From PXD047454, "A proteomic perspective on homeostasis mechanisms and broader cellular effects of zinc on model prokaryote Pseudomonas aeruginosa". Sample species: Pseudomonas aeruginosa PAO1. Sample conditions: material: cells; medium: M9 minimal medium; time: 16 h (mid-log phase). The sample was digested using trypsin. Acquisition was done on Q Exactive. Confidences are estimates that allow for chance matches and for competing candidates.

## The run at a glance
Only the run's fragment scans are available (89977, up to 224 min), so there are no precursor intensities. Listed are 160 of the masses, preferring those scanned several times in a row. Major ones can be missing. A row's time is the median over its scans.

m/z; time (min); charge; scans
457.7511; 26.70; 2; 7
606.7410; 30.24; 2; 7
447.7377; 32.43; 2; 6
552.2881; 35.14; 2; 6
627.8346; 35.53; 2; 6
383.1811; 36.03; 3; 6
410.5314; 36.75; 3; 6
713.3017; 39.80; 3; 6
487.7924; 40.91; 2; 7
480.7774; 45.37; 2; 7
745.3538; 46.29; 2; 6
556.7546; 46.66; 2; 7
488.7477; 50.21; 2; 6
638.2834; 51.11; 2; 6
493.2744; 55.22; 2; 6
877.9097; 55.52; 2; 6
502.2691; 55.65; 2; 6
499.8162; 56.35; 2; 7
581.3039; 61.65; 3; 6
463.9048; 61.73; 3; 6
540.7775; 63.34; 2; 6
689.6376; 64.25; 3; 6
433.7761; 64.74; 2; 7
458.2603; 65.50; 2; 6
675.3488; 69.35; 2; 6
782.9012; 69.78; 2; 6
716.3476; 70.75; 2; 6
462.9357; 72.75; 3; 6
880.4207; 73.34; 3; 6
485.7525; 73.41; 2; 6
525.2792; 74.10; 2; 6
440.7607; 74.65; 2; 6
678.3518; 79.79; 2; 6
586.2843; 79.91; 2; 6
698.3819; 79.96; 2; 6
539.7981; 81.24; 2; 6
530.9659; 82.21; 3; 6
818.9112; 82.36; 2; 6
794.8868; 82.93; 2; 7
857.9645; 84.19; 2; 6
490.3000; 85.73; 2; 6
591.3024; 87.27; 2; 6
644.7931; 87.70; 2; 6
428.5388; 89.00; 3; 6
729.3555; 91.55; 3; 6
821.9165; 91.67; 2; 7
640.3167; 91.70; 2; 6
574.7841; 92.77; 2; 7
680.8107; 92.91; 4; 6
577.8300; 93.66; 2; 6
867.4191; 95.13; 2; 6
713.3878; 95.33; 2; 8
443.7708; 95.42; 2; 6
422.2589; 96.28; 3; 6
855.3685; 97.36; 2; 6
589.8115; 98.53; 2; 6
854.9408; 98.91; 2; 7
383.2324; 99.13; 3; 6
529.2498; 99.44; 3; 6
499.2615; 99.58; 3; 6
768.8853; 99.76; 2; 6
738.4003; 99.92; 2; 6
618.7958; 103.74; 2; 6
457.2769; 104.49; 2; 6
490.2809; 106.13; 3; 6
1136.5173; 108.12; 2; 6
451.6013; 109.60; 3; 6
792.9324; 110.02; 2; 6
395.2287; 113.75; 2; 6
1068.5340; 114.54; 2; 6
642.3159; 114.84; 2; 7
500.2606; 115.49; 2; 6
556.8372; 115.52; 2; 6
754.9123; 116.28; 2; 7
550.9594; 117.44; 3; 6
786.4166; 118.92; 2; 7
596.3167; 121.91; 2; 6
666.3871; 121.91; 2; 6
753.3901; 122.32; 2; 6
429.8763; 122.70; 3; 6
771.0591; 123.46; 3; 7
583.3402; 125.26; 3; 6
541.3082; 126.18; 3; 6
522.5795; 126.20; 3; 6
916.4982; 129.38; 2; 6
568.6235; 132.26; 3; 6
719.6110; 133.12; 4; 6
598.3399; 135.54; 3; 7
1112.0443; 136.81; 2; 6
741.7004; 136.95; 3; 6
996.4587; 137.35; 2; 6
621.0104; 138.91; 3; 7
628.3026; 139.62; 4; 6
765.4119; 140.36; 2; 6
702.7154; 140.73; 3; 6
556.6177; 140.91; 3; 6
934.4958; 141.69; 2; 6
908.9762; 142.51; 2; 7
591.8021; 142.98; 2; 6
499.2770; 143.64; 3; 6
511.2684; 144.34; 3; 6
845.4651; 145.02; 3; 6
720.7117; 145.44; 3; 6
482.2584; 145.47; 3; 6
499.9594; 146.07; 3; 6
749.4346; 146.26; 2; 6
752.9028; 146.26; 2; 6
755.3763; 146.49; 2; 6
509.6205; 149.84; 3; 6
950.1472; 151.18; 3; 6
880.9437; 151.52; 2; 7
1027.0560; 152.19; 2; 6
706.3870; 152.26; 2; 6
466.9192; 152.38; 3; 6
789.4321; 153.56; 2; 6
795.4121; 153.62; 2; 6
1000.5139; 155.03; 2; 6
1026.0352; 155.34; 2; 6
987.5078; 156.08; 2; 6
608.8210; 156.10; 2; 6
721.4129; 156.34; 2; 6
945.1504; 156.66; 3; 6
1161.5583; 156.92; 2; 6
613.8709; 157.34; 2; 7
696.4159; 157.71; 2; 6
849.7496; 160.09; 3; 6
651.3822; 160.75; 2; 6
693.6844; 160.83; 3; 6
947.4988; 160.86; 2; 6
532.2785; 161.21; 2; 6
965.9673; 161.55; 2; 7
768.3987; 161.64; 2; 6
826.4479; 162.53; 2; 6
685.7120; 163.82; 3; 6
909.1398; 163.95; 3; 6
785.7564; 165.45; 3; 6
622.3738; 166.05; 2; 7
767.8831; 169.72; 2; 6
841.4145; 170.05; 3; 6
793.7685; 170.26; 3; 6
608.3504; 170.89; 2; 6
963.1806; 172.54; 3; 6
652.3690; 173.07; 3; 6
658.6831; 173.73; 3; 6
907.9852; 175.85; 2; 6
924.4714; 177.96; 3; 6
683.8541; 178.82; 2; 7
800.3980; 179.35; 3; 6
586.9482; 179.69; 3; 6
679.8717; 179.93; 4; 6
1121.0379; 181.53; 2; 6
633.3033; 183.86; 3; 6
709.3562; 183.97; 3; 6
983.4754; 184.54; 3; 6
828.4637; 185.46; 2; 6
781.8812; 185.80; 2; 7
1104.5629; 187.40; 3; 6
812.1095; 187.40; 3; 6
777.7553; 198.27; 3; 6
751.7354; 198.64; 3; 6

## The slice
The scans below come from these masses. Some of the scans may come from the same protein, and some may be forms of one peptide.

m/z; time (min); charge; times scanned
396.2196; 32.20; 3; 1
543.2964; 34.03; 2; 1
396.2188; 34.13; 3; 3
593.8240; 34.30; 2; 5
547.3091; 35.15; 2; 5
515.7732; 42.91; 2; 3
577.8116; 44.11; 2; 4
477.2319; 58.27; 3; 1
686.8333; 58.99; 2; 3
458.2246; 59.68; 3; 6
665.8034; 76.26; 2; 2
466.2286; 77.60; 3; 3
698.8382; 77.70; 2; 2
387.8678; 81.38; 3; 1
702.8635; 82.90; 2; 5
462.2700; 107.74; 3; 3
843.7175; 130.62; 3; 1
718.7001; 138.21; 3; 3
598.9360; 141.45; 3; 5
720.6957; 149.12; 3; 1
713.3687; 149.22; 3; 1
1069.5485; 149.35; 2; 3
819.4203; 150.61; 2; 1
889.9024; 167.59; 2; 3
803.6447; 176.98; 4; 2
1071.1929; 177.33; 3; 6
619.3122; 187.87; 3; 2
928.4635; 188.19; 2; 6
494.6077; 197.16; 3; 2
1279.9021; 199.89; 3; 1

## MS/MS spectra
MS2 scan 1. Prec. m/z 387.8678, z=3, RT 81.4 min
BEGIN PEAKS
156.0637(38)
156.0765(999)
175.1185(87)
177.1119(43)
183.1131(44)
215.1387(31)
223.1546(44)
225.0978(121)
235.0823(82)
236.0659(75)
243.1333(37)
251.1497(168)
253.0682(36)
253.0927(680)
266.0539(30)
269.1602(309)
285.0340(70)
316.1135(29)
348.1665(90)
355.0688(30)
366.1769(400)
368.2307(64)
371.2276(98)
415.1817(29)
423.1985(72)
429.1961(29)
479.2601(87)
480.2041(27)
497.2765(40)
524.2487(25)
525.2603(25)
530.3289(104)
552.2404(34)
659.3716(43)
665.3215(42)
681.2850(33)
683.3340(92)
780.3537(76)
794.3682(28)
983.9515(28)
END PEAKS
Annotated peaks: 156.0765 (y1 +H), 269.1602 (y2 +L), 368.2307 (y3 +V), 497.2765 (y4 +E), 683.3340 (y6 +GE), 366.1769 (b3 +LDH), 479.2601 (b4 +L), 665.3215 (b6 +GE), 794.3682 (b7 +E), 251.1497 (y2-18), 348.1665 (b3-18), 225.0978 (internal DH-28), 253.0927 (internal DH), 316.1135 (internal GEE), 415.1817 (internal GEEV), 423.1985 (internal DHLG), 429.1961 (internal LGEE)
Best hit: LDHLGEEVLH
How sure: almost certain, 99%
From: Succinate dehydrogenase flavoprotein subunit (sdhA, Q9I3D5)

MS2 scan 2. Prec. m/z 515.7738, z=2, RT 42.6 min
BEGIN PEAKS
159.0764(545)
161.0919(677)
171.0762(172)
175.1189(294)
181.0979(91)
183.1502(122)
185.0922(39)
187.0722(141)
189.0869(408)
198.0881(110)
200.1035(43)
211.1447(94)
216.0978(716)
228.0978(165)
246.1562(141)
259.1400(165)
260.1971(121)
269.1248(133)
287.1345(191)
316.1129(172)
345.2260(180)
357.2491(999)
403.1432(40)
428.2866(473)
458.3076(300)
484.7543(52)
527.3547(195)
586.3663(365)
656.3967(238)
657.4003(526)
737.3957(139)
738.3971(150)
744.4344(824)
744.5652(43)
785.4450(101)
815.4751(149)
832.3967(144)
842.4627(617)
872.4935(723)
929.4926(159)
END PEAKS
Annotated peaks: 260.1971 (y2 +LK), 357.2491 (y3 +P), 428.2866 (y4 +A), 527.3547 (y5 +V), 656.3967 (y6 +E), 785.4450 (y7 +E), 842.4627 (y8 +G), 929.4926 (y9 +S), 189.0869 (b2 +TS), 171.0762 (b2-18), 228.0978 (b3-18), 161.0919 (a2), 316.1129 (internal GEE), 403.1432 (internal SGEE)
Best hit: TSGEEVAPLK
How sure: almost certain, 99%
From: Succinate dehydrogenase flavoprotein subunit (sdhA, Q9I3D5)
Likely also present: SAGASAQLVAR (2+, m/z 515.79): 159.0764 (b2), 175.1189 (y1), 216.0978 (b3), 246.1562 (y2), 287.1345 (b4), 345.2260 (y3), 458.3076 (y4), 586.3663 (y5), 657.4003 (y6), 744.4344 (y7), 815.4751 (y8), 872.4935 (y9)

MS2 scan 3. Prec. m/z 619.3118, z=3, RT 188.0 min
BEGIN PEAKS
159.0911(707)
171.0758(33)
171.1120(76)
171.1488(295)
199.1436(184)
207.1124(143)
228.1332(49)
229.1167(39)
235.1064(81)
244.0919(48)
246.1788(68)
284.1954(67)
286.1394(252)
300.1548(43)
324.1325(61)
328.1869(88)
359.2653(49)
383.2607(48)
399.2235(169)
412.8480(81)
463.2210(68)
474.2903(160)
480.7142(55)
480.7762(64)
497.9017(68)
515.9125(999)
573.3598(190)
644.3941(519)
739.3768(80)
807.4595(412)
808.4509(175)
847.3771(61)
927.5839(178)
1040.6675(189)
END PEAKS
Annotated peaks: 246.1788 (y2 +VK), 359.2653 (y3 +L), 474.2903 (y4 +D), 573.3598 (y5 +V), 644.3941 (y6 +A), 807.4595 (y7 +Y), 286.1394 (internal AVD), 328.1869 (internal VDL), 399.2235 (internal AVDL), 159.0911 (imm. W)
Best hit: NGTSFLNEWYAVDLVK
How sure: highly likely, 90%
From: Succinate dehydrogenase flavoprotein subunit (sdhA, Q9I3D5)

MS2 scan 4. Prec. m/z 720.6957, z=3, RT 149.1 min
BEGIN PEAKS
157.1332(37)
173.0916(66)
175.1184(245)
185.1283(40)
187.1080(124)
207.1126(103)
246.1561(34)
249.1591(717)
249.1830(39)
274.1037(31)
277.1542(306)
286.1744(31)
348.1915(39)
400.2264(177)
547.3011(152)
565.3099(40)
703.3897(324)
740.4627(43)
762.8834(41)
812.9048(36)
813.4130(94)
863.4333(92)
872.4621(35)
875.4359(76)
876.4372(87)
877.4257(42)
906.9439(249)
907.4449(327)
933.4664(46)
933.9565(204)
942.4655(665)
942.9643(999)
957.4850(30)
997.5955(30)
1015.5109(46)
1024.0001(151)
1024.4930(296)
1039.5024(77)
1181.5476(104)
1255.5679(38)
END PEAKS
Annotated peaks: 175.1184 (y1 +R), 547.3011 (y5), 703.3897 (y7 +GV), 812.9048 (y16(2+)), 863.4333 (y17(2+) +T), 906.9439 (y18(2+) +S), 942.4655 (y19(2+) +A), 1024.0001 (y20(2+) +Y), 277.1542 (b2 +IY), 348.1915 (b3 +A), 933.4664 (y19-18(2+)), 933.9565 (y19-17(2+)), 249.1591 (a2), 157.1332 (internal AL-28), 185.1283 (internal AL), 907.4449 (y18(2+)+i), 942.9643 (y19(2+)+i), 1024.4930 (y20(2+)+i)
Best hit: IYASTTNALINTGDGVGMALR, carrying a sodium ion in place of a proton (+21.982 Da) at an undetermined site
How sure: about even, 40%
From: Succinate dehydrogenase flavoprotein subunit (sdhA, Q9I3D5), if the peptide is right

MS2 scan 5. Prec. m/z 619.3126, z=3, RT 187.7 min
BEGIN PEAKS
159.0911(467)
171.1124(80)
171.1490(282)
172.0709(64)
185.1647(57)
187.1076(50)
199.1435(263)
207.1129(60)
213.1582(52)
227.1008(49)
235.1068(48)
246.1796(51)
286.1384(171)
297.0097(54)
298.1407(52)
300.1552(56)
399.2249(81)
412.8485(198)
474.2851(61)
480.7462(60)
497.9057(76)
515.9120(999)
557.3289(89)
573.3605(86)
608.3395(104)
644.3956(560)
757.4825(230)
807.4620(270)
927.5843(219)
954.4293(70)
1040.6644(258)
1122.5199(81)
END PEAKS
Same precursor as scan 3 and at about the same time. The peaks in common include scan 3's y2, y4, y5, y6 and y7.
Annotated peaks: 246.1796 (y2 +VK), 474.2851 (y4 +DL), 573.3605 (y5 +V), 644.3956 (y6 +A), 807.4620 (y7 +Y), 172.0709 (b2 +NG), 286.1384 (internal AVD), 399.2249 (internal AVDL), 159.0911 (imm. W)
Best hit: NGTSFLNEWYAVDLVK
How sure: highly likely, 90%
From: Succinate dehydrogenase flavoprotein subunit (sdhA, Q9I3D5)

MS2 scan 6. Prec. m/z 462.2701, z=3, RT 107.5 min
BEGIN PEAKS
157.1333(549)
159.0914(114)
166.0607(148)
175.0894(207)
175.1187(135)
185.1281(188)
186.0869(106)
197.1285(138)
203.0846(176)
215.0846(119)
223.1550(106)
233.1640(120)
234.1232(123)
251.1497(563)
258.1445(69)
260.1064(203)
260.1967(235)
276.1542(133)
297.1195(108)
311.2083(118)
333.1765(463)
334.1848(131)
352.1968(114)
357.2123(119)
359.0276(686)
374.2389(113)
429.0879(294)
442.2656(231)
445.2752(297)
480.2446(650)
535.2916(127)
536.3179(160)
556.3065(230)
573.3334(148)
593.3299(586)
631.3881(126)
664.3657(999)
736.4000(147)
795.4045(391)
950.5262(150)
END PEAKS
Annotated peaks: 260.1967 (y2 +LK), 374.2389 (y3 +N), 445.2752 (y4 +A), 573.3334 (y5 +Q), 736.4000 (y6 +Y), 950.5262 (y8 +TL), 185.1281 (b2 +AL), 536.3179 (b5 +LHT), 357.2123 (y3-17), 556.3065 (y5-17), 535.2916 (y9-18(2+)), 631.3881 (b6-18), 157.1333 (a2), 334.1848 (internal LHT-18), 352.1968 (internal LHT)
Best hit: ALLHTLYQANLK
How sure: almost certain, 99%
From: Succinate dehydrogenase flavoprotein subunit (sdhA, Q9I3D5)

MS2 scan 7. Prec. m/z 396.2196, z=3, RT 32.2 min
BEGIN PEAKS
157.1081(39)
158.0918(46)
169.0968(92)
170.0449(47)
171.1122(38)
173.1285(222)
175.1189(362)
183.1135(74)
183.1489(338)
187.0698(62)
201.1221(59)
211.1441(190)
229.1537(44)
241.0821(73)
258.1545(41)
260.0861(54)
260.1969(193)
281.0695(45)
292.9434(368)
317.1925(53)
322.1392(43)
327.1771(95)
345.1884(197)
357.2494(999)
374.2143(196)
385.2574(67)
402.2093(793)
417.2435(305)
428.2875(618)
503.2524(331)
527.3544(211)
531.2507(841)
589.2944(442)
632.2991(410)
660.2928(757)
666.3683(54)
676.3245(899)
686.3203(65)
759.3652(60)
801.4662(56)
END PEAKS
Against scan 2, the neutral mass is about 156.10 Da heavier. Shared peaks include that scan's y2, y3, y4 and y5. Shifted by that mass: that scan's b2 to 345.1884 (b3 here).
Annotated peaks: 260.1969 (y2 +LK), 357.2494 (y3 +P), 428.2875 (y4 +A), 527.3544 (y5 +V), 258.1545 (b2 +RT), 345.1884 (b3 +S), 402.2093 (b4 +G), 531.2507 (b5 +E), 660.2928 (b6 +E), 759.3652 (b7 +V), 327.1771 (b3-18), 322.1392 (b6-17(2+)), 317.1925 (a3), 374.2143 (a4), 632.2991 (a6), 169.0968 (internal AP), 171.1122 (internal VA), 183.1489 (internal PL-28), 187.0698 (internal GE), 211.1441 (internal PL)
Best hit: RTSGEEVAPLK
How sure: almost certain, 99%
From: Succinate dehydrogenase flavoprotein subunit (sdhA, Q9I3D5)

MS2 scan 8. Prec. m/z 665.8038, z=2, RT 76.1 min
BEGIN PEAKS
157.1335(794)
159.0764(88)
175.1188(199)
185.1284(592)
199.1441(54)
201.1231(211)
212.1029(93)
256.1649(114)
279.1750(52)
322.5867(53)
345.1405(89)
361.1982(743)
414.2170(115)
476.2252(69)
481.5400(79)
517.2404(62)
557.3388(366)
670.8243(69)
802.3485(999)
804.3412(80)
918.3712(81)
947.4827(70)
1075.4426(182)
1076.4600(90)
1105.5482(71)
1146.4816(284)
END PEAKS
Annotated peaks: 175.1188 (y1 +R), 361.1982 (y2 +W), 476.2252 (y3 +D), 802.3485 (y6 +PND), 1075.4426 (y9 +SAD), 1146.4816 (y10 +A), 185.1284 (b2 +AI), 256.1649 (b3 +A), 157.1335 (a2), 159.0764 (internal AS), 212.1029 (internal PN), 345.1405 (internal ASAD)
Best hit: AIASADPNDDWR
How sure: almost certain, 99%
From: Succinate dehydrogenase flavoprotein subunit (sdhA, Q9I3D5)

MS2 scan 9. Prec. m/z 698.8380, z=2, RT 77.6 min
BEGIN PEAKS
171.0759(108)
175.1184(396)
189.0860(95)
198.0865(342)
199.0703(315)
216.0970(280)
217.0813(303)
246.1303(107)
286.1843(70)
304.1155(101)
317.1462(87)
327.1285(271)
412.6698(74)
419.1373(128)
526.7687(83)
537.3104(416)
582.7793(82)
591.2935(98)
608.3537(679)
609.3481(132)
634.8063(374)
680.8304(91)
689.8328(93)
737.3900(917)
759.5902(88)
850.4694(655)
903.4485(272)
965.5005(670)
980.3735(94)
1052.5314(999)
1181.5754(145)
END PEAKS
Annotated peaks: 175.1184 (y1 +R), 537.3104 (y4 +SFK), 608.3537 (y5 +A), 737.3900 (y6 +E), 850.4694 (y7 +L), 965.5005 (y8 +D), 1052.5314 (y9 +S), 526.7687 (y9(2+)), 1181.5754 (y10 +E), 591.2935 (y10(2+)), 634.8063 (y11(2+) +S), 216.0970 (b3 +GAS), 286.1843 (y2-17), 582.7793 (y10-17(2+)), 198.0865 (b3-18), 327.1285 (b4-18), 689.8328 (p-18(2+)), 189.0860 (internal SE-28), 199.0703 (internal SE-18), 217.0813 (internal SE), 419.1373 (internal SESD)
Best hit: GASESDLEASFKR
How sure: almost certain, 99%
From: Succinate dehydrogenase flavoprotein subunit (sdhA, Q9I3D5)

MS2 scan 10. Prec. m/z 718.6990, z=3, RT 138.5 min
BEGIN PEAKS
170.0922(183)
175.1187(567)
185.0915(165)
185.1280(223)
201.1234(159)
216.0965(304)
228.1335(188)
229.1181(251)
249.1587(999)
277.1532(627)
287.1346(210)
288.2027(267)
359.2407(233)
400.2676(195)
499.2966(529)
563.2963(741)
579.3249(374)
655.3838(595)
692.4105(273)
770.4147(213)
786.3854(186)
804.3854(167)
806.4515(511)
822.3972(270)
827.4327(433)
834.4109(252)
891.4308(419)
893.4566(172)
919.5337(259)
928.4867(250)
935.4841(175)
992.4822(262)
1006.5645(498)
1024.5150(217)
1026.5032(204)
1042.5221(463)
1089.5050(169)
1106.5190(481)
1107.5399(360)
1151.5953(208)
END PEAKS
Annotated peaks: 175.1187 (y1 +R), 288.2027 (y2 +L), 359.2407 (y3 +A), 563.2963 (y5 +GM[Oxidation]), 834.4109 (y8 +DGV), 891.4308 (y9 +G), 992.4822 (y10 +T), 1106.5190 (y11 +N), 277.1532 (b2 +IY), 822.3972 (b8), 935.4841 (b9 +L), 499.2966 (y5-64), 655.3838 (y7-64), 770.4147 (y8-64), 827.4327 (y9-64), 928.4867 (y10-64), 1042.5221 (y11-64), 1089.5050 (y11-17), 804.3854 (b8-18), 249.1587 (a2), 185.1280 (internal AL), 216.0965 (internal TN), 228.1335 (internal IN), 287.1346 (internal TNA)
Best hit: IYASTTNALINTGDGVGM[Oxidation]ALR
How sure: almost certain, 99%
From: Succinate dehydrogenase flavoprotein subunit (sdhA, Q9I3D5)

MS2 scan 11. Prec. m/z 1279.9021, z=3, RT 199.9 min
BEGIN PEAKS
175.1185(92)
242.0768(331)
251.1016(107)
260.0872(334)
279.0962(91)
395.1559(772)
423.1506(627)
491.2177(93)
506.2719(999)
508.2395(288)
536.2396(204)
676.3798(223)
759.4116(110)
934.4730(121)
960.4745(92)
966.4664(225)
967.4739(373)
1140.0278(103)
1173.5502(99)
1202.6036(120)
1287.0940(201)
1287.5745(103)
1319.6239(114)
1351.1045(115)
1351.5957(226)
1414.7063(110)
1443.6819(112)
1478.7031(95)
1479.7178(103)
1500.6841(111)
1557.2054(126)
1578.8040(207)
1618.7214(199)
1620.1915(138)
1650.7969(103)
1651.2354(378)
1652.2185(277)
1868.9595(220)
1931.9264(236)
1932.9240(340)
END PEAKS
Annotated peaks: 175.1185 (y1 +R), 506.2719 (y4 +PFS), 676.3798 (y6 +GL), 960.4745 (y8 +HM[Oxidation]), 1202.6036 (y10 +LE), 1478.7031 (y12 +FE), 1931.9264 (y17), 966.4664 (y17(2+)), 1351.1045 (y23(2+)), 1500.6841 (y26(2+) +DAI), 260.0872 (b3 +GSD), 423.1506 (b4 +Y), 536.2396 (b5 +I), 759.4116 (y7-64), 1414.7063 (y12-64), 934.4730 (y17-64(2+)), 242.0768 (b3-18), 395.1559 (a4), 508.2395 (a5), 251.1016 (internal DY-28), 279.0962 (internal DY), 1351.5957 (y23(2+)+i), 1479.7178 (y12+i), 1932.9240 (y17+i)
Best hit: GSDYIGDQDAIEYMC[Carbamidomethyl]SVGPEAVFELEHM[Oxidation]GLPFSR as its M+2 isotope
How sure: more likely than not, 70%
Also possible: GSDYIGDQ[Deamidated]DAIEYMC[Carbamidomethyl]SVGPEAVFELEHM[Oxidation]GLPFSR as its M+1 isotope (less likely, 15%)
The 1 Da shift has two readings: isotope or deamidation.
From: Succinate dehydrogenase flavoprotein subunit (sdhA, Q9I3D5)

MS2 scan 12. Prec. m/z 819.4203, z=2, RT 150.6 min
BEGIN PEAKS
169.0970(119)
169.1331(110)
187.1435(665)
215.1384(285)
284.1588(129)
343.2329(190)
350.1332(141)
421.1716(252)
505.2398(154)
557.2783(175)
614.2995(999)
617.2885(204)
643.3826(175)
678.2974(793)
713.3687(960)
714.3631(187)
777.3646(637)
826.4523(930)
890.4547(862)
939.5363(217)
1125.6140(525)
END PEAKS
Annotated peaks: 678.2974 (y8), 777.3646 (y9 +V), 890.4547 (y10 +I), 215.1384 (b2 +TL), 557.2783 (y7-64), 614.2995 (y8-64), 713.3687 (y9-64), 826.4523 (y10-64), 939.5363 (y11-64), 284.1588 (b3-18), 617.2885 (b6-18), 187.1435 (a2), 350.1332 (internal SFD), 421.1716 (internal SFDA)
Best hit: TLSFDAIIVGGGGAGM[Oxidation]R
How sure: highly likely, 90%
From: Succinate dehydrogenase flavoprotein subunit (sdhA, Q9I3D5)

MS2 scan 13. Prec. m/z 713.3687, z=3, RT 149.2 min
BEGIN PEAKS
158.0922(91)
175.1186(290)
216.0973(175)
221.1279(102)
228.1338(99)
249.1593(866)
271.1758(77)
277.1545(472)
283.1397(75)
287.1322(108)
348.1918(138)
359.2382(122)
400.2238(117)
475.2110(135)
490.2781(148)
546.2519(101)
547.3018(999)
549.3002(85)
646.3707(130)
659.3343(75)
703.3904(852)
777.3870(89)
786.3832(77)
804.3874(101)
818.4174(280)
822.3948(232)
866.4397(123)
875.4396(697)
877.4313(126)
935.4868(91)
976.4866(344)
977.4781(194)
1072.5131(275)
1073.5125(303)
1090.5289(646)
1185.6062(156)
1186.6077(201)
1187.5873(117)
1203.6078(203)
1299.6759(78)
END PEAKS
Compared with scan 10, this peptide measures about 15.99 Da lighter. Shared peaks include that scan's b2, b8, b9, y1 and y3. Moved by the same mass: scan 10's y5 to 547.3018, y8 to 818.4174, y9 to 875.4396, y10 to 976.4866, y11 to 1090.5289.
Annotated peaks: 175.1186 (y1 +R), 359.2382 (y3 +AL), 490.2781 (y4 +M), 547.3018 (y5 +G), 646.3707 (y6 +V), 703.3904 (y7 +G), 818.4174 (y8 +D), 875.4396 (y9 +G), 976.4866 (y10 +T), 1090.5289 (y11 +N), 1203.6078 (y12 +I), 277.1545 (b2 +IY), 348.1918 (b3 +A), 822.3948 (b8), 935.4868 (b9 +L), 158.0922 (y1-17), 271.1758 (y2-17), 1072.5131 (y11-18), 1073.5125 (y11-17), 1185.6062 (y12-18), 1299.6759 (y13-17), 804.3874 (b8-18), 249.1593 (a2), 216.0973 (internal TN), 228.1338 (internal IN), 287.1322 (internal TNA), 1186.6077 (y12-18+i)
Best hit: IYASTTNALINTGDGVGMALR
How sure: almost certain, 99%
From: Succinate dehydrogenase flavoprotein subunit (sdhA, Q9I3D5)

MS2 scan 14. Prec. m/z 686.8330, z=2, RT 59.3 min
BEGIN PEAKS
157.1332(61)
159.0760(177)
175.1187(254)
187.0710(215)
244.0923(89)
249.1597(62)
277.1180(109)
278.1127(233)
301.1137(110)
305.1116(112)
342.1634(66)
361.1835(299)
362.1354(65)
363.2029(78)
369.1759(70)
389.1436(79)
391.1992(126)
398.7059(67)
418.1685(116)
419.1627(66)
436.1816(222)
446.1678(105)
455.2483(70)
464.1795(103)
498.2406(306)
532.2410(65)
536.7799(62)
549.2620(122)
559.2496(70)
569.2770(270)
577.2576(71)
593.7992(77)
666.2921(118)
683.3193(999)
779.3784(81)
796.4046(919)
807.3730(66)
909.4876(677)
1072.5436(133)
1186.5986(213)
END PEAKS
Annotated peaks: 175.1187 (y1 +R), 361.1835 (y3 +GE), 498.2406 (y4 +H), 569.2770 (y5 +A), 683.3193 (y6 +N), 342.1634 (y6(2+)), 796.4046 (y7 +I), 398.7059 (y7(2+)), 909.4876 (y8 +L), 455.2483 (y8(2+)), 1072.5436 (y9 +Y), 536.7799 (y9(2+)), 1186.5986 (y11 +GG), 593.7992 (y11(2+)), 187.0710 (b2 +GE), 244.0923 (b3 +G), 301.1137 (b4 +G), 464.1795 (b5 +Y), 577.2576 (b6 +L), 666.2921 (y6-17), 779.3784 (y7-17), 446.1678 (b5-18), 559.2496 (b6-18), 159.0760 (a2), 436.1816 (a5), 549.2620 (a6), 278.1127 (internal GGY), 391.1992 (internal GGYL)
Best hit: GEGGYLINAHGER
How sure: almost certain, 99%
From: Succinate dehydrogenase flavoprotein subunit (sdhA, Q9I3D5)

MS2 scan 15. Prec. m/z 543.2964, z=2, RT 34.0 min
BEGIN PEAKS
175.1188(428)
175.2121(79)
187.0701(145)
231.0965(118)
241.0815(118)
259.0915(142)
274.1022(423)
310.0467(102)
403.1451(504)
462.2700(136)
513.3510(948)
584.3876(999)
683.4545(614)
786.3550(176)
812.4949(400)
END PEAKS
Annotated peaks: 175.1188 (y1 +R), 513.3510 (y4 +PLK), 584.3876 (y5 +A), 683.4545 (y6 +V), 812.4949 (y7 +E), 274.1022 (b3 +SGE), 403.1451 (b4 +E), 462.2700 (y8-18(2+)), 187.0701 (internal GE), 231.0965 (internal EE-28), 241.0815 (internal EE-18), 259.0915 (internal EE)
Best hit: SGEEVAPLKR
How sure: highly likely, 90%
From: Succinate dehydrogenase flavoprotein subunit (sdhA, Q9I3D5)

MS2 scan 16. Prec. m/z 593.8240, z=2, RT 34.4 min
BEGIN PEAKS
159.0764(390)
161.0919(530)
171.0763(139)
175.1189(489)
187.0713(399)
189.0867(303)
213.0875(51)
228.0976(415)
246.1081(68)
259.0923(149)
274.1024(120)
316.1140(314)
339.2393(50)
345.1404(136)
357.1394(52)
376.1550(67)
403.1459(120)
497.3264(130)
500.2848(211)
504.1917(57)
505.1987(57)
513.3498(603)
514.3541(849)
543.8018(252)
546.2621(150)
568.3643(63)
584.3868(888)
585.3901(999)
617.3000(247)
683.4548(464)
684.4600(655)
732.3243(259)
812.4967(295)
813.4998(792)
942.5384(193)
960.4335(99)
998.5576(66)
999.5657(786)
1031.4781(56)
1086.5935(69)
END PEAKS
Compared with scan 15, this peptide measures about 101.06 Da heavier. Recurring here: scan 15's y1, y4, y5, y6 and y7. Moved by the same mass: scan 15's b4 to 504.1917 (b5 here).
Annotated peaks: 175.1189 (y1 +R), 513.3498 (y4 +PLK), 584.3868 (y5 +A), 683.4548 (y6 +V), 812.4967 (y7 +E), 998.5576 (y9 +GE), 189.0867 (b2 +TS), 246.1081 (b3 +G), 504.1917 (b5 +EE), 171.0763 (b2-18), 228.0976 (b3-18), 357.1394 (b4-18), 161.0919 (a2), 274.1024 (internal SGE), 316.1140 (internal GEE), 339.2393 (internal PLK), 403.1459 (internal SGEE)
Best hit: TSGEEVAPLKR
How sure: almost certain, 99%
From: Succinate dehydrogenase flavoprotein subunit (sdhA, Q9I3D5)

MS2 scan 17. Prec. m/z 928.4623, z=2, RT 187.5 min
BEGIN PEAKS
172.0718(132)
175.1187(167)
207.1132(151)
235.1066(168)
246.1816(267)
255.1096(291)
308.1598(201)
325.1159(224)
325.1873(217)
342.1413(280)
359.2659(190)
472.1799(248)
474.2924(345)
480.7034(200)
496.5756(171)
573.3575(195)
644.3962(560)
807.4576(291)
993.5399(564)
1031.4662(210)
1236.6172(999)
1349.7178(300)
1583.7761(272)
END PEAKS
The same neutral mass as scan 3, at another charge and at about the same time. Recurring here: that scan's y2, y3, y4, y5, y6 and y7.
Annotated peaks: 246.1816 (y2 +VK), 359.2659 (y3 +L), 474.2924 (y4 +D), 573.3575 (y5 +V), 644.3962 (y6 +A), 807.4576 (y7 +Y), 993.5399 (y8 +W), 1236.6172 (y10 +NE), 1349.7178 (y11 +L), 172.0718 (b2 +NG), 255.1096 (b3-18), 342.1413 (b4-18), 1031.4662 (b9-18), 207.1132 (internal SF-28), 235.1066 (internal SF)
Best hit: NGTSFLNEWYAVDLVK
How sure: almost certain, 99%
From: Succinate dehydrogenase flavoprotein subunit (sdhA, Q9I3D5)

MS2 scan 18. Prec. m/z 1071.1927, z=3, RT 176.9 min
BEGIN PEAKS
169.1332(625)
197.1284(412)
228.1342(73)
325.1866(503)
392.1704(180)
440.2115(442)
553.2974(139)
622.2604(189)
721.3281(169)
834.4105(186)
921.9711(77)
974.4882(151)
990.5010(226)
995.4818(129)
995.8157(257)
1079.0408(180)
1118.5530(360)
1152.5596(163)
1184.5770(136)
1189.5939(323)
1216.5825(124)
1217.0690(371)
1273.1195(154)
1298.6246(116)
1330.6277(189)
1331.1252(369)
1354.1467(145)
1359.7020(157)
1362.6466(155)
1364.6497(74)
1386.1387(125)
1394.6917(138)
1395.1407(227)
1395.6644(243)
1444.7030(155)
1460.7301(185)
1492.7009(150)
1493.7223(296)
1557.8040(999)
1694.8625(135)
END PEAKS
Annotated peaks: 392.1704 (y3 +GC[Carbamidomethyl]R), 622.2604 (y5 +TE), 721.3281 (y6 +V), 834.4105 (y7 +L), 990.5010 (y9 +GV), 1118.5530 (y11 +GA), 1189.5939 (y12 +A), 1359.7020 (y14 +GI), 1557.8040 (y16 +PT), 1694.8625 (y17 +H), 1216.5825 (y22(2+)), 1273.1195 (y23(2+) +I), 1330.6277 (y24(2+) +D), 995.4818 (y27(3+) +PVQ), 228.1342 (b3 +AGV), 325.1866 (b4 +P), 1184.5770 (y22-64(2+)), 1298.6246 (y24-64(2+)), 1386.1387 (y25-17(2+)), 169.1332 (internal VP-28), 197.1284 (internal VP), 440.2115 (internal PVQD), 553.2974 (internal PVQDI), 995.8157 (y27(3+)+i), 1331.1252 (y24(2+)+i)
Best hit: AGVPVQDIEM[Oxidation]WQFHPTGIAGAGVLVTEGC[Carbamidomethyl]R
How sure: almost certain, 99%
From: Succinate dehydrogenase flavoprotein subunit (sdhA, Q9I3D5)

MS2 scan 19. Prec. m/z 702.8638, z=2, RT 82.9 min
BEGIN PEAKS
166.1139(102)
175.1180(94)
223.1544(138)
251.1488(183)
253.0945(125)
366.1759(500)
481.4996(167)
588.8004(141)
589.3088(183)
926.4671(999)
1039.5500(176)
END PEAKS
Annotated peaks: 175.1180 (y1 +R), 926.4671 (y8), 1039.5500 (y9 +L), 366.1759 (b3 +LDH), 223.1544 (internal HL-28), 251.1488 (internal HL), 253.0945 (internal DH)
Best hit: LDHLGEEVLHSR
How sure: highly likely, 90%
From: Succinate dehydrogenase flavoprotein subunit (sdhA, Q9I3D5)

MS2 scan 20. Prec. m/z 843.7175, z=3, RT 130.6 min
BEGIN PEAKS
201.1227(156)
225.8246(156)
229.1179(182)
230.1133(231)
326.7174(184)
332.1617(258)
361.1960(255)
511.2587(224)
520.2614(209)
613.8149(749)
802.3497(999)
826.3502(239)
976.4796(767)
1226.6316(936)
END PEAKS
Annotated peaks: 361.1960 (y2 +WR), 802.3497 (y6), 520.2614 (b11(2+)), 511.2587 (b11-18(2+)), 230.1133 (internal ASA)
Best hit: SHTVSAQGGITC[Carbamidomethyl]AIASADPNDDWR
How sure: about even, 60%
From: Succinate dehydrogenase flavoprotein subunit (sdhA, Q9I3D5), if the peptide is right

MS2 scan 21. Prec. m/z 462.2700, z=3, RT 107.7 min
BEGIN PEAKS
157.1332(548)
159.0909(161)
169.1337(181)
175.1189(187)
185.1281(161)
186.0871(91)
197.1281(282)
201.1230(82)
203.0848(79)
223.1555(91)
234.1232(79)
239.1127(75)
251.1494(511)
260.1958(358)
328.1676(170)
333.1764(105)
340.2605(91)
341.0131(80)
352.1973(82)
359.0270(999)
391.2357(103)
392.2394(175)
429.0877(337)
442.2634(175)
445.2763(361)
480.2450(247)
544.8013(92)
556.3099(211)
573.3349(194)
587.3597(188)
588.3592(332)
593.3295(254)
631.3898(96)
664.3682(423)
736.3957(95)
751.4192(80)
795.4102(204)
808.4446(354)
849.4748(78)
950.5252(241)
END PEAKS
Same precursor as scan 6 and at about the same time. Shared peaks include that scan's b2, y2, y4, y5, y6 and y8.
Annotated peaks: 260.1958 (y2 +LK), 445.2763 (y4 +AN), 573.3349 (y5 +Q), 736.3957 (y6 +Y), 849.4748 (y7 +L), 950.5252 (y8 +T), 185.1281 (b2 +AL), 556.3099 (y5-17), 631.3898 (b6-18), 157.1332 (a2), 352.1973 (internal LHT)
Best hit: ALLHTLYQANLK
How sure: almost certain, 99%
From: Succinate dehydrogenase flavoprotein subunit (sdhA, Q9I3D5)

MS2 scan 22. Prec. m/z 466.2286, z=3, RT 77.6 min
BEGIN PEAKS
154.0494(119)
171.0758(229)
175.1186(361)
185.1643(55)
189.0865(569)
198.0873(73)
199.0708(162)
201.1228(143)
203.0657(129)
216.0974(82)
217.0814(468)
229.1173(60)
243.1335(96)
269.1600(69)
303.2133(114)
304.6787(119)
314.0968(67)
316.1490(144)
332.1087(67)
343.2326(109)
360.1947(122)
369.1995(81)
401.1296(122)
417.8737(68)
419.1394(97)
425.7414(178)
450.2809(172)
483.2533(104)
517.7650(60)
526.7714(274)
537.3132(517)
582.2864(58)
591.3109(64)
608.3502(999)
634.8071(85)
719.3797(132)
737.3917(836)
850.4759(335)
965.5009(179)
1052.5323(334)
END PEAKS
The same neutral mass as scan 9, at another charge and at about the same time. The peaks in common include that scan's y4, y5, y6, y7, y8, y9, y9(2+) and y11(2+).
Annotated peaks: 175.1186 (y1 +R), 303.2133 (y2 +K), 450.2809 (y3 +F), 537.3132 (y4 +S), 269.1600 (y4(2+)), 608.3502 (y5 +A), 304.6787 (y5(2+)), 737.3917 (y6 +E), 369.1995 (y6(2+)), 850.4759 (y7 +L), 425.7414 (y7(2+)), 965.5009 (y8 +D), 483.2533 (y8(2+)), 1052.5323 (y9 +S), 526.7714 (y9(2+)), 634.8071 (y11(2+) +SE), 216.0974 (b3 +GAS), 719.3797 (y6-18), 360.1947 (y6-18(2+)), 517.7650 (y9-18(2+)), 582.2864 (y10-18(2+)), 198.0873 (b3-18), 189.0865 (internal SE-28), 199.0708 (internal SE-18), 201.1228 (internal DL-28), 203.0657 (internal SD), 217.0814 (internal SE), 229.1173 (internal DL), 243.1335 (internal LE), 314.0968 (internal ESD-18), 316.1490 (internal SDL), 332.1087 (internal ESD), 419.1394 (internal SESD)
Best hit: GASESDLEASFKR
How sure: almost certain, 99%
From: Succinate dehydrogenase flavoprotein subunit (sdhA, Q9I3D5)

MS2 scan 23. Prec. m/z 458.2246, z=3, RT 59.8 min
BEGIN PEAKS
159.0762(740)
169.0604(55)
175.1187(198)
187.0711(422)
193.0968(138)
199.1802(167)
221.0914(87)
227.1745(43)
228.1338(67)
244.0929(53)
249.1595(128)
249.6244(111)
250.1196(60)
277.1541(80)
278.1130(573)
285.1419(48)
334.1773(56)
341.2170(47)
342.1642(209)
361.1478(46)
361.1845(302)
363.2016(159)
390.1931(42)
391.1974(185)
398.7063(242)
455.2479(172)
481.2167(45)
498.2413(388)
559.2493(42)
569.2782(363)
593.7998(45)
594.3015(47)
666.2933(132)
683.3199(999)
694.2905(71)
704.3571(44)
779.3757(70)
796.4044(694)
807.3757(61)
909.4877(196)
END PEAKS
Same neutral mass as scan 14, in a different charge state. Shared peaks include scan 14's y5, y6, y6(2+), y7, y7(2+), y8, y8(2+) and y11(2+).
Annotated peaks: 175.1187 (y1 +R), 361.1845 (y3 +GE), 498.2413 (y4 +H), 249.6244 (y4(2+)), 569.2782 (y5 +A), 285.1419 (y5(2+)), 683.3199 (y6 +N), 342.1642 (y6(2+)), 796.4044 (y7 +I), 398.7063 (y7(2+)), 909.4877 (y8 +L), 455.2479 (y8(2+)), 593.7998 (y11(2+) +GGY), 187.0711 (b2 +GE), 244.0929 (b3 +G), 481.2167 (y4-17), 666.2933 (y6-17), 779.3757 (y7-17), 390.1931 (y7-17(2+)), 169.0604 (b2-18), 559.2493 (b6-18), 159.0762 (a2), 193.0968 (internal GY-28), 199.1802 (internal LI-28), 221.0914 (internal GY), 227.1745 (internal LI), 228.1338 (internal IN), 249.1595 (internal YL-28), 277.1541 (internal YL), 278.1130 (internal GGY), 334.1773 (internal GYL), 341.2170 (internal LIN), 391.1974 (internal GGYL), 594.3015 (y11(2+)+i)
Best hit: GEGGYLINAHGER
How sure: almost certain, 99%
From: Succinate dehydrogenase flavoprotein subunit (sdhA, Q9I3D5)

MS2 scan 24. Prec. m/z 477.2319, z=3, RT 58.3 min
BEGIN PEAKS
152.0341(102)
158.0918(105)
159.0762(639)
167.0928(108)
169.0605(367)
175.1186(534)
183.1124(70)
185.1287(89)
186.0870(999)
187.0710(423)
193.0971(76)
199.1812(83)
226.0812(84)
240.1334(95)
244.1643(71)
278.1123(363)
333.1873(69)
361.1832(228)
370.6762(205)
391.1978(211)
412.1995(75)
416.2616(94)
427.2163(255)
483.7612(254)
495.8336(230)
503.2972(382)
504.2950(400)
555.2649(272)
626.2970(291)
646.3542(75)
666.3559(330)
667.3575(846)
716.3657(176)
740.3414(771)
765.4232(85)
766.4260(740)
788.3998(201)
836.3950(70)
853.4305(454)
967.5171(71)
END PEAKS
Relative to scan 23, the neutral mass is about 57.02 Da heavier. The peaks in common include that scan's b2, y1 and y3. Moved by the same mass, divided by the ion's charge: that scan's y4 to 555.2649, y5 to 626.2970, y6 to 740.3414, y6(2+) to 370.6762, y7 to 853.4305.
Annotated peaks: 175.1186 (y1 +R), 361.1832 (y3 +GE), 555.2649 (y4 +H[Carbamidomethyl]), 626.2970 (y5 +A), 740.3414 (y6 +N), 370.6762 (y6(2+)), 853.4305 (y7 +I), 427.2163 (y7(2+)), 483.7612 (y8(2+) +L), 187.0710 (b2 +GE), 158.0918 (y1-17), 836.3950 (y7-17), 169.0605 (b2-18), 226.0812 (b3-18), 159.0762 (a2), 186.0870 (internal NA), 278.1123 (internal GGY), 391.1978 (internal GGYL)
Best hit: GEGGYLINAH[Carbamidomethyl]GER
How sure: more likely than not, 75%
From: Succinate dehydrogenase flavoprotein subunit (sdhA, Q9I3D5), if the peptide is right

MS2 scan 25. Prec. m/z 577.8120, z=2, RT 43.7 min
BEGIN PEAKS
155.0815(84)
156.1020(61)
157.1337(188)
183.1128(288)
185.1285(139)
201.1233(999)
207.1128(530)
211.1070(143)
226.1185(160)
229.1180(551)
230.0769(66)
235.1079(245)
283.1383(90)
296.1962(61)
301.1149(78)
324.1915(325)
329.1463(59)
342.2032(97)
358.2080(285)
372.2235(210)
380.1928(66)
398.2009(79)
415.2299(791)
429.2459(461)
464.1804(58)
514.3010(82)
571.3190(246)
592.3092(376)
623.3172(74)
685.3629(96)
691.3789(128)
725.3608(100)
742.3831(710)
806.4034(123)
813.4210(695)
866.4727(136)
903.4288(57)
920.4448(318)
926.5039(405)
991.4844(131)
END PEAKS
Annotated peaks: 358.2080 (y3 +PNK), 415.2299 (y4 +G), 514.3010 (y5 +V), 571.3190 (y6 +G), 685.3629 (y7 +N), 742.3831 (y8 +G), 813.4210 (y9 +A), 926.5039 (y10 +L), 229.1180 (b2 +EV), 342.2032 (b3 +L), 398.2009 (y4-17), 725.3608 (y8-17), 211.1070 (b2-18), 324.1915 (b3-18), 623.3172 (b7-18), 991.4844 (b11-17), 201.1233 (a2), 155.0815 (internal GP), 157.1337 (internal LA-28), 185.1285 (internal LA)
Best hit: EVLAGNGVGPNK
How sure: almost certain, 99%
From: Succinate dehydrogenase flavoprotein subunit (sdhA, Q9I3D5)
Likely also present: YANDVYGPQK (2+, m/z 577.78): 235.1079 (b2), 372.2235 (y3), 429.2459 (y4), 464.1804 (b4), 592.3092 (y5), 691.3789 (y6), 806.4034 (y7), 920.4448 (y8)

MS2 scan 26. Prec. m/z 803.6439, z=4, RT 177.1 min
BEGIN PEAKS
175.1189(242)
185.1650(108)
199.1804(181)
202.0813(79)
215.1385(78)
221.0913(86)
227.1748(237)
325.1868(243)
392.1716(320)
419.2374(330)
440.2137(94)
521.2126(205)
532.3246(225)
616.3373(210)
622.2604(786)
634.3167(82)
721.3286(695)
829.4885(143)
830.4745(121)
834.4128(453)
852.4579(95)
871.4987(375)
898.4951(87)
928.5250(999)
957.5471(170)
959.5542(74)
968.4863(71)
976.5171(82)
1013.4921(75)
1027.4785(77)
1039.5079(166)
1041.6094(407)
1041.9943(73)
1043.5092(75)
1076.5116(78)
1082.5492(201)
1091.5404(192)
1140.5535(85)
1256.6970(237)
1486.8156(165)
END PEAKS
The same neutral mass as scan 18, in a different charge state and at about the same time. Shared peaks include scan 18's b4, y3, y5, y6 and y7.
Annotated peaks: 175.1189 (y1 +R), 392.1716 (y3 +GC[Carbamidomethyl]), 521.2126 (y4 +E), 622.2604 (y5 +T), 721.3286 (y6 +V), 834.4128 (y7 +L), 325.1868 (b4), 440.2137 (internal PVQD)
Best hit: AGVPVQDIEM[Oxidation]WQFHPTGIAGAGVLVTEGC[Carbamidomethyl]R
How sure: about even, 60%
From: Succinate dehydrogenase flavoprotein subunit (sdhA, Q9I3D5), if the peptide is right

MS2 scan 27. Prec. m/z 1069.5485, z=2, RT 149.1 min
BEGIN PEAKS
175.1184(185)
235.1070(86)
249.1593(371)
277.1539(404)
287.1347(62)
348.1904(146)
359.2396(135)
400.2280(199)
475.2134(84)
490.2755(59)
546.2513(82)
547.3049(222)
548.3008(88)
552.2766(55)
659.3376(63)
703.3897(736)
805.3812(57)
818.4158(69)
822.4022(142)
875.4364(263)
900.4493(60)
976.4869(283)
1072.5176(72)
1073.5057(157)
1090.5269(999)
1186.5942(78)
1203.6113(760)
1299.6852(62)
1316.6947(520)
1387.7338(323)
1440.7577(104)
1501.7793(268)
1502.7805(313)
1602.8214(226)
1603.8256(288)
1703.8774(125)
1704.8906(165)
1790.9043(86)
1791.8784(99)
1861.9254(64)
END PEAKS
Same neutral mass as scan 13, in a different charge state and at about the same time. The peaks in common include that scan's y4, y5, y7, y8, y9, y10, y11 and y12.
Annotated peaks: 175.1184 (y1 +R), 359.2396 (y3 +AL), 490.2755 (y4 +M), 547.3049 (y5 +G), 703.3897 (y7 +GV), 818.4158 (y8 +D), 875.4364 (y9 +G), 976.4869 (y10 +T), 1090.5269 (y11 +N), 1203.6113 (y12 +I), 1316.6947 (y13 +L), 1387.7338 (y14 +A), 1501.7793 (y15 +N), 1602.8214 (y16 +T), 1703.8774 (y17 +T), 1790.9043 (y18 +S), 1861.9254 (y19 +A), 277.1539 (b2 +IY), 348.1904 (b3 +A), 822.4022 (b8), 1072.5176 (y11-18), 1073.5057 (y11-17), 1186.5942 (y12-17), 249.1593 (a2), 235.1070 (internal YA), 287.1347 (internal TNA), 1502.7805 (y15+i), 1603.8256 (y16+i), 1704.8906 (y17+i)
Best hit: IYASTTNALINTGDGVGMALR
How sure: almost certain, 99%
From: Succinate dehydrogenase flavoprotein subunit (sdhA, Q9I3D5)

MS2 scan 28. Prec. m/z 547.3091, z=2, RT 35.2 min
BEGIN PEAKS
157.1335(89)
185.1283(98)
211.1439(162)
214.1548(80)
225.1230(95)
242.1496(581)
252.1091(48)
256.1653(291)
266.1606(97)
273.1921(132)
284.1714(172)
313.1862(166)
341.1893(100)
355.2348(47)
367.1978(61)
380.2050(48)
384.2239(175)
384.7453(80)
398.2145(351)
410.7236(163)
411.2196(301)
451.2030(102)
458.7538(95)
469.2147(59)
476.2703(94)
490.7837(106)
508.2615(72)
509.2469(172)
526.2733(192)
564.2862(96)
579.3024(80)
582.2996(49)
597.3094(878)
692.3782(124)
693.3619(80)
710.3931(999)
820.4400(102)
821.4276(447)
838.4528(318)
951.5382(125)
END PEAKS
Annotated peaks: 284.1714 (y2 +HK), 341.1893 (y3 +G), 398.2145 (y4 +G), 526.2733 (y5 +Q), 597.3094 (y6 +A), 710.3931 (y7 +L), 838.4528 (y8 +Q), 951.5382 (y9 +L), 476.2703 (y9(2+)), 256.1653 (b3 +AAL), 384.2239 (b4 +Q), 266.1606 (y2-18), 380.2050 (y4-18), 509.2469 (y5-17), 693.3619 (y7-17), 821.4276 (y8-17), 411.2196 (y8-17(2+)), 367.1978 (b4-17), 157.1335 (internal AL-28), 185.1283 (internal AL), 214.1548 (internal LQ-28), 242.1496 (internal LQ), 252.1091 (internal GGH), 313.1862 (internal ALQ), 355.2348 (internal LQL)
Best hit: AALQLAQGGHK
How sure: almost certain, 99%
From: Succinate dehydrogenase flavoprotein subunit (sdhA, Q9I3D5)

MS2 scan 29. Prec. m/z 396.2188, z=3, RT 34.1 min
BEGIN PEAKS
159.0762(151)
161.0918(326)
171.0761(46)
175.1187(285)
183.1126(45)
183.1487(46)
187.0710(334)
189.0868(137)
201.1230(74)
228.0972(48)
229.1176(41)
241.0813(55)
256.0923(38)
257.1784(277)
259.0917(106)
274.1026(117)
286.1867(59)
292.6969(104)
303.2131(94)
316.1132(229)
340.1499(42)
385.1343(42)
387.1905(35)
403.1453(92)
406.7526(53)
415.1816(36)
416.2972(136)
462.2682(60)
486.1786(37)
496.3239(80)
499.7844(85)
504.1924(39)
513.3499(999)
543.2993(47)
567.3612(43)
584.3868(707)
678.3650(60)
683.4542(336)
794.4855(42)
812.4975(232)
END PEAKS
The same neutral mass as scan 16, in a different charge state and at about the same time. Recurring here: scan 16's b2, b5, y1, y4, y5, y6 and y7.
Annotated peaks: 175.1187 (y1 +R), 303.2131 (y2 +K), 416.2972 (y3 +L), 513.3499 (y4 +P), 257.1784 (y4(2+)), 584.3868 (y5 +A), 292.6969 (y5(2+)), 683.4542 (y6 +V), 812.4975 (y7 +E), 406.7526 (y7(2+)), 499.7844 (y9(2+) +GE), 543.2993 (y10(2+) +S), 189.0868 (b2 +TS), 504.1924 (b5 +GEE), 286.1867 (y2-17), 496.3239 (y4-17), 567.3612 (y5-17), 794.4855 (y7-18), 462.2682 (y8-18(2+)), 171.0761 (b2-18), 228.0972 (b3-18), 486.1786 (b5-18), 161.0918 (a2), 159.0762 (internal GE-28), 187.0710 (internal GE), 201.1230 (internal EV-28), 229.1176 (internal EV), 241.0813 (internal EE-18), 256.0923 (internal SGE-18), 259.0917 (internal EE), 274.1026 (internal SGE), 316.1132 (internal GEE), 403.1453 (internal SGEE), 415.1816 (internal GEEV)
Best hit: TSGEEVAPLKR
How sure: almost certain, 99%
From: Succinate dehydrogenase flavoprotein subunit (sdhA, Q9I3D5)

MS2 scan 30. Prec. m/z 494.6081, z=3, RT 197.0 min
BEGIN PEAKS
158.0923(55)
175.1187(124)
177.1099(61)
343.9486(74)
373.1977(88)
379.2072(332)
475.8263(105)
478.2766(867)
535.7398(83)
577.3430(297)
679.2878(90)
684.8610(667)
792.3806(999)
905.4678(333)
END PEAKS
Annotated peaks: 175.1187 (y1 +R), 379.2072 (y3 +FG), 478.2766 (y4 +V), 577.3430 (y5 +V), 684.8610 (y13(2+)), 792.3806 (b8), 905.4678 (b9 +L), 158.0923 (y1-17)
Best hit: LGGNSLLDLVVFGR with a sodium ion in place of a proton (+21.982 Da) (unlocalised)
How sure: about even, 40%
From: Succinate dehydrogenase flavoprotein subunit (sdhA, Q9I3D5), if the peptide is right

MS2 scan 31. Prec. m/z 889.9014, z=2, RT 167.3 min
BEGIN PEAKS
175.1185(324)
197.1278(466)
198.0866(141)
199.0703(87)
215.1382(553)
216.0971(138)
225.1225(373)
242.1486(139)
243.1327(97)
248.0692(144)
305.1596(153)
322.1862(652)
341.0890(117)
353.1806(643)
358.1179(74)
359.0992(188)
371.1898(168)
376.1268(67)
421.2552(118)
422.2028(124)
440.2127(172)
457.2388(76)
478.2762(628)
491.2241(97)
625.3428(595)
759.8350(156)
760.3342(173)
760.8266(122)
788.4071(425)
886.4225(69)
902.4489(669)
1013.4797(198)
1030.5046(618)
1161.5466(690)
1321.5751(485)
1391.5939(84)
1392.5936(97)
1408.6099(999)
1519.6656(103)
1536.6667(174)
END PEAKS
Annotated peaks: 175.1185 (y1 +R), 322.1862 (y2 +F), 421.2552 (y3 +V), 478.2762 (y4 +G), 625.3428 (y5 +F), 788.4071 (y6 +Y), 902.4489 (y7 +N), 1030.5046 (y8 +Q), 1161.5466 (y9 +M), 1321.5751 (y10 +C[Carbamidomethyl]), 1408.6099 (y11 +S), 1536.6667 (y12 +Q), 243.1327 (b2 +EL), 371.1898 (b3 +Q), 305.1596 (y2-17), 1013.4797 (y8-17), 1391.5939 (y11-17), 759.8350 (y12-18(2+)), 225.1225 (b2-18), 353.1806 (b3-18), 440.2127 (b4-18), 215.1382 (a2), 198.0866 (internal QS-18), 216.0971 (internal QS), 242.1486 (internal LQ), 248.0692 (internal SC[Carbamidomethyl]), 358.1179 (internal QSC[Carbamidomethyl]-18), 376.1268 (internal QSC[Carbamidomethyl]), 760.3342 (y12-18(2+)+i), 1392.5936 (y11-17+i)
Best hit: ELQSC[Carbamidomethyl]MQNYFGVFR
How sure: almost certain, 99%
From: Succinate dehydrogenase flavoprotein subunit (sdhA, Q9I3D5)

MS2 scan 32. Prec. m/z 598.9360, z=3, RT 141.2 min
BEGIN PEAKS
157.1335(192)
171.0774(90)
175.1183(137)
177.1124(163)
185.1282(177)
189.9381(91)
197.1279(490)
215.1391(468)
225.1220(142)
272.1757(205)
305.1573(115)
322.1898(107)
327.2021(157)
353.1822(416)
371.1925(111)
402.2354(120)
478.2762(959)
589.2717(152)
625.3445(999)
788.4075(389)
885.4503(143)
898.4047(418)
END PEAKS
Against scan 31, the neutral mass is about 16.00 Da heavier. Recurring here: that scan's b3, y1, y2, y4, y5 and y6.
Annotated peaks: 175.1183 (y1 +R), 322.1898 (y2 +F), 478.2762 (y4 +GV), 625.3445 (y5 +F), 788.4075 (y6 +Y), 589.2717 (y9(2+) +M[Oxidation]QN), 371.1925 (b3 +ELQ), 305.1573 (y2-17), 225.1220 (b2-18), 353.1822 (b3-18), 215.1391 (a2)
Best hit: ELQSC[Carbamidomethyl]M[Oxidation]QNYFGVFR
How sure: almost certain, 99%
From: Succinate dehydrogenase flavoprotein subunit (sdhA, Q9I3D5)

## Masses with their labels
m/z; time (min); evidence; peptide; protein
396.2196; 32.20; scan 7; RTSGEEVAPLK; sdhA
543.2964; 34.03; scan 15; SGEEVAPLKR; sdhA
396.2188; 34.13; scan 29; TSGEEVAPLKR; sdhA
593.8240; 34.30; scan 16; TSGEEVAPLKR; sdhA
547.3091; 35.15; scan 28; AALQLAQGGHK; sdhA
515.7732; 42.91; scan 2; TSGEEVAPLK; sdhA
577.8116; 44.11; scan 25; EVLAGNGVGPNK; sdhA
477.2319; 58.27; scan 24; GEGGYLINAH[Carbamidomethyl]GER (uncertain); sdhA, if the peptide is right
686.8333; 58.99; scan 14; GEGGYLINAHGER; sdhA
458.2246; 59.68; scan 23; GEGGYLINAHGER; sdhA
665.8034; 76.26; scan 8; AIASADPNDDWR; sdhA
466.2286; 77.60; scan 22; GASESDLEASFKR; sdhA
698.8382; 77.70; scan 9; GASESDLEASFKR; sdhA
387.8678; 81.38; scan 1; LDHLGEEVLH; sdhA
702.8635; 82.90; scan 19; LDHLGEEVLHSR; sdhA
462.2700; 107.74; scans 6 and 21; ALLHTLYQANLK; sdhA
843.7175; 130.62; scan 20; SHTVSAQGGITC[Carbamidomethyl]AIASADPNDDWR (uncertain); sdhA, if the peptide is right
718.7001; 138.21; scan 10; IYASTTNALINTGDGVGM[Oxidation]ALR; sdhA
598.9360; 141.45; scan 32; ELQSC[Carbamidomethyl]M[Oxidation]QNYFGVFR; sdhA
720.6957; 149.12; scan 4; IYASTTNALINTGDGVGMALR plus a sodium ion in place of a proton (+21.982 Da), site not determined (only a guess); sdhA, if the peptide is right
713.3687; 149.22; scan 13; IYASTTNALINTGDGVGMALR; sdhA
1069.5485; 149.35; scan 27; IYASTTNALINTGDGVGMALR; sdhA
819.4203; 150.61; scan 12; TLSFDAIIVGGGGAGM[Oxidation]R; sdhA
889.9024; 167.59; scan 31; ELQSC[Carbamidomethyl]MQNYFGVFR; sdhA
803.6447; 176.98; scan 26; AGVPVQDIEM[Oxidation]WQFHPTGIAGAGVLVTEGC[Carbamidomethyl]R (uncertain); sdhA, if the peptide is right
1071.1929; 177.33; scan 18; AGVPVQDIEM[Oxidation]WQFHPTGIAGAGVLVTEGC[Carbamidomethyl]R; sdhA
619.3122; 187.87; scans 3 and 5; NGTSFLNEWYAVDLVK; sdhA
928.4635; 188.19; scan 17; NGTSFLNEWYAVDLVK; sdhA
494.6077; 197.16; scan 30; LGGNSLLDLVVFGR with a sodium ion in place of a proton (+21.982 Da); the site is not settled (only a guess); sdhA, if the peptide is right
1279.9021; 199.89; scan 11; GSDYIGDQDAIEYMC[Carbamidomethyl]SVGPEAVFELEHM[Oxidation]GLPFSR as its M+2 isotope (uncertain); sdhA

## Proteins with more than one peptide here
- Scans 1, 2, 3, 5, 6, 7, 8, 9, 10, 11, 12, 13, 14, 15, 16, 17, 18, 19, 21, 22, 23, 25, 27, 28, 29, 31 and 32: 18 peptides of Succinate dehydrogenase flavoprotein subunit (sdhA, Q9I3D5). These scans cover residues 6-33, 57-68, 77-110, 147-174, 211-274, 299-310, 317-328, 433-445 and 452-477 of its 590 residues. Scans 4, 20, 24, 26 and 30 may belong here too.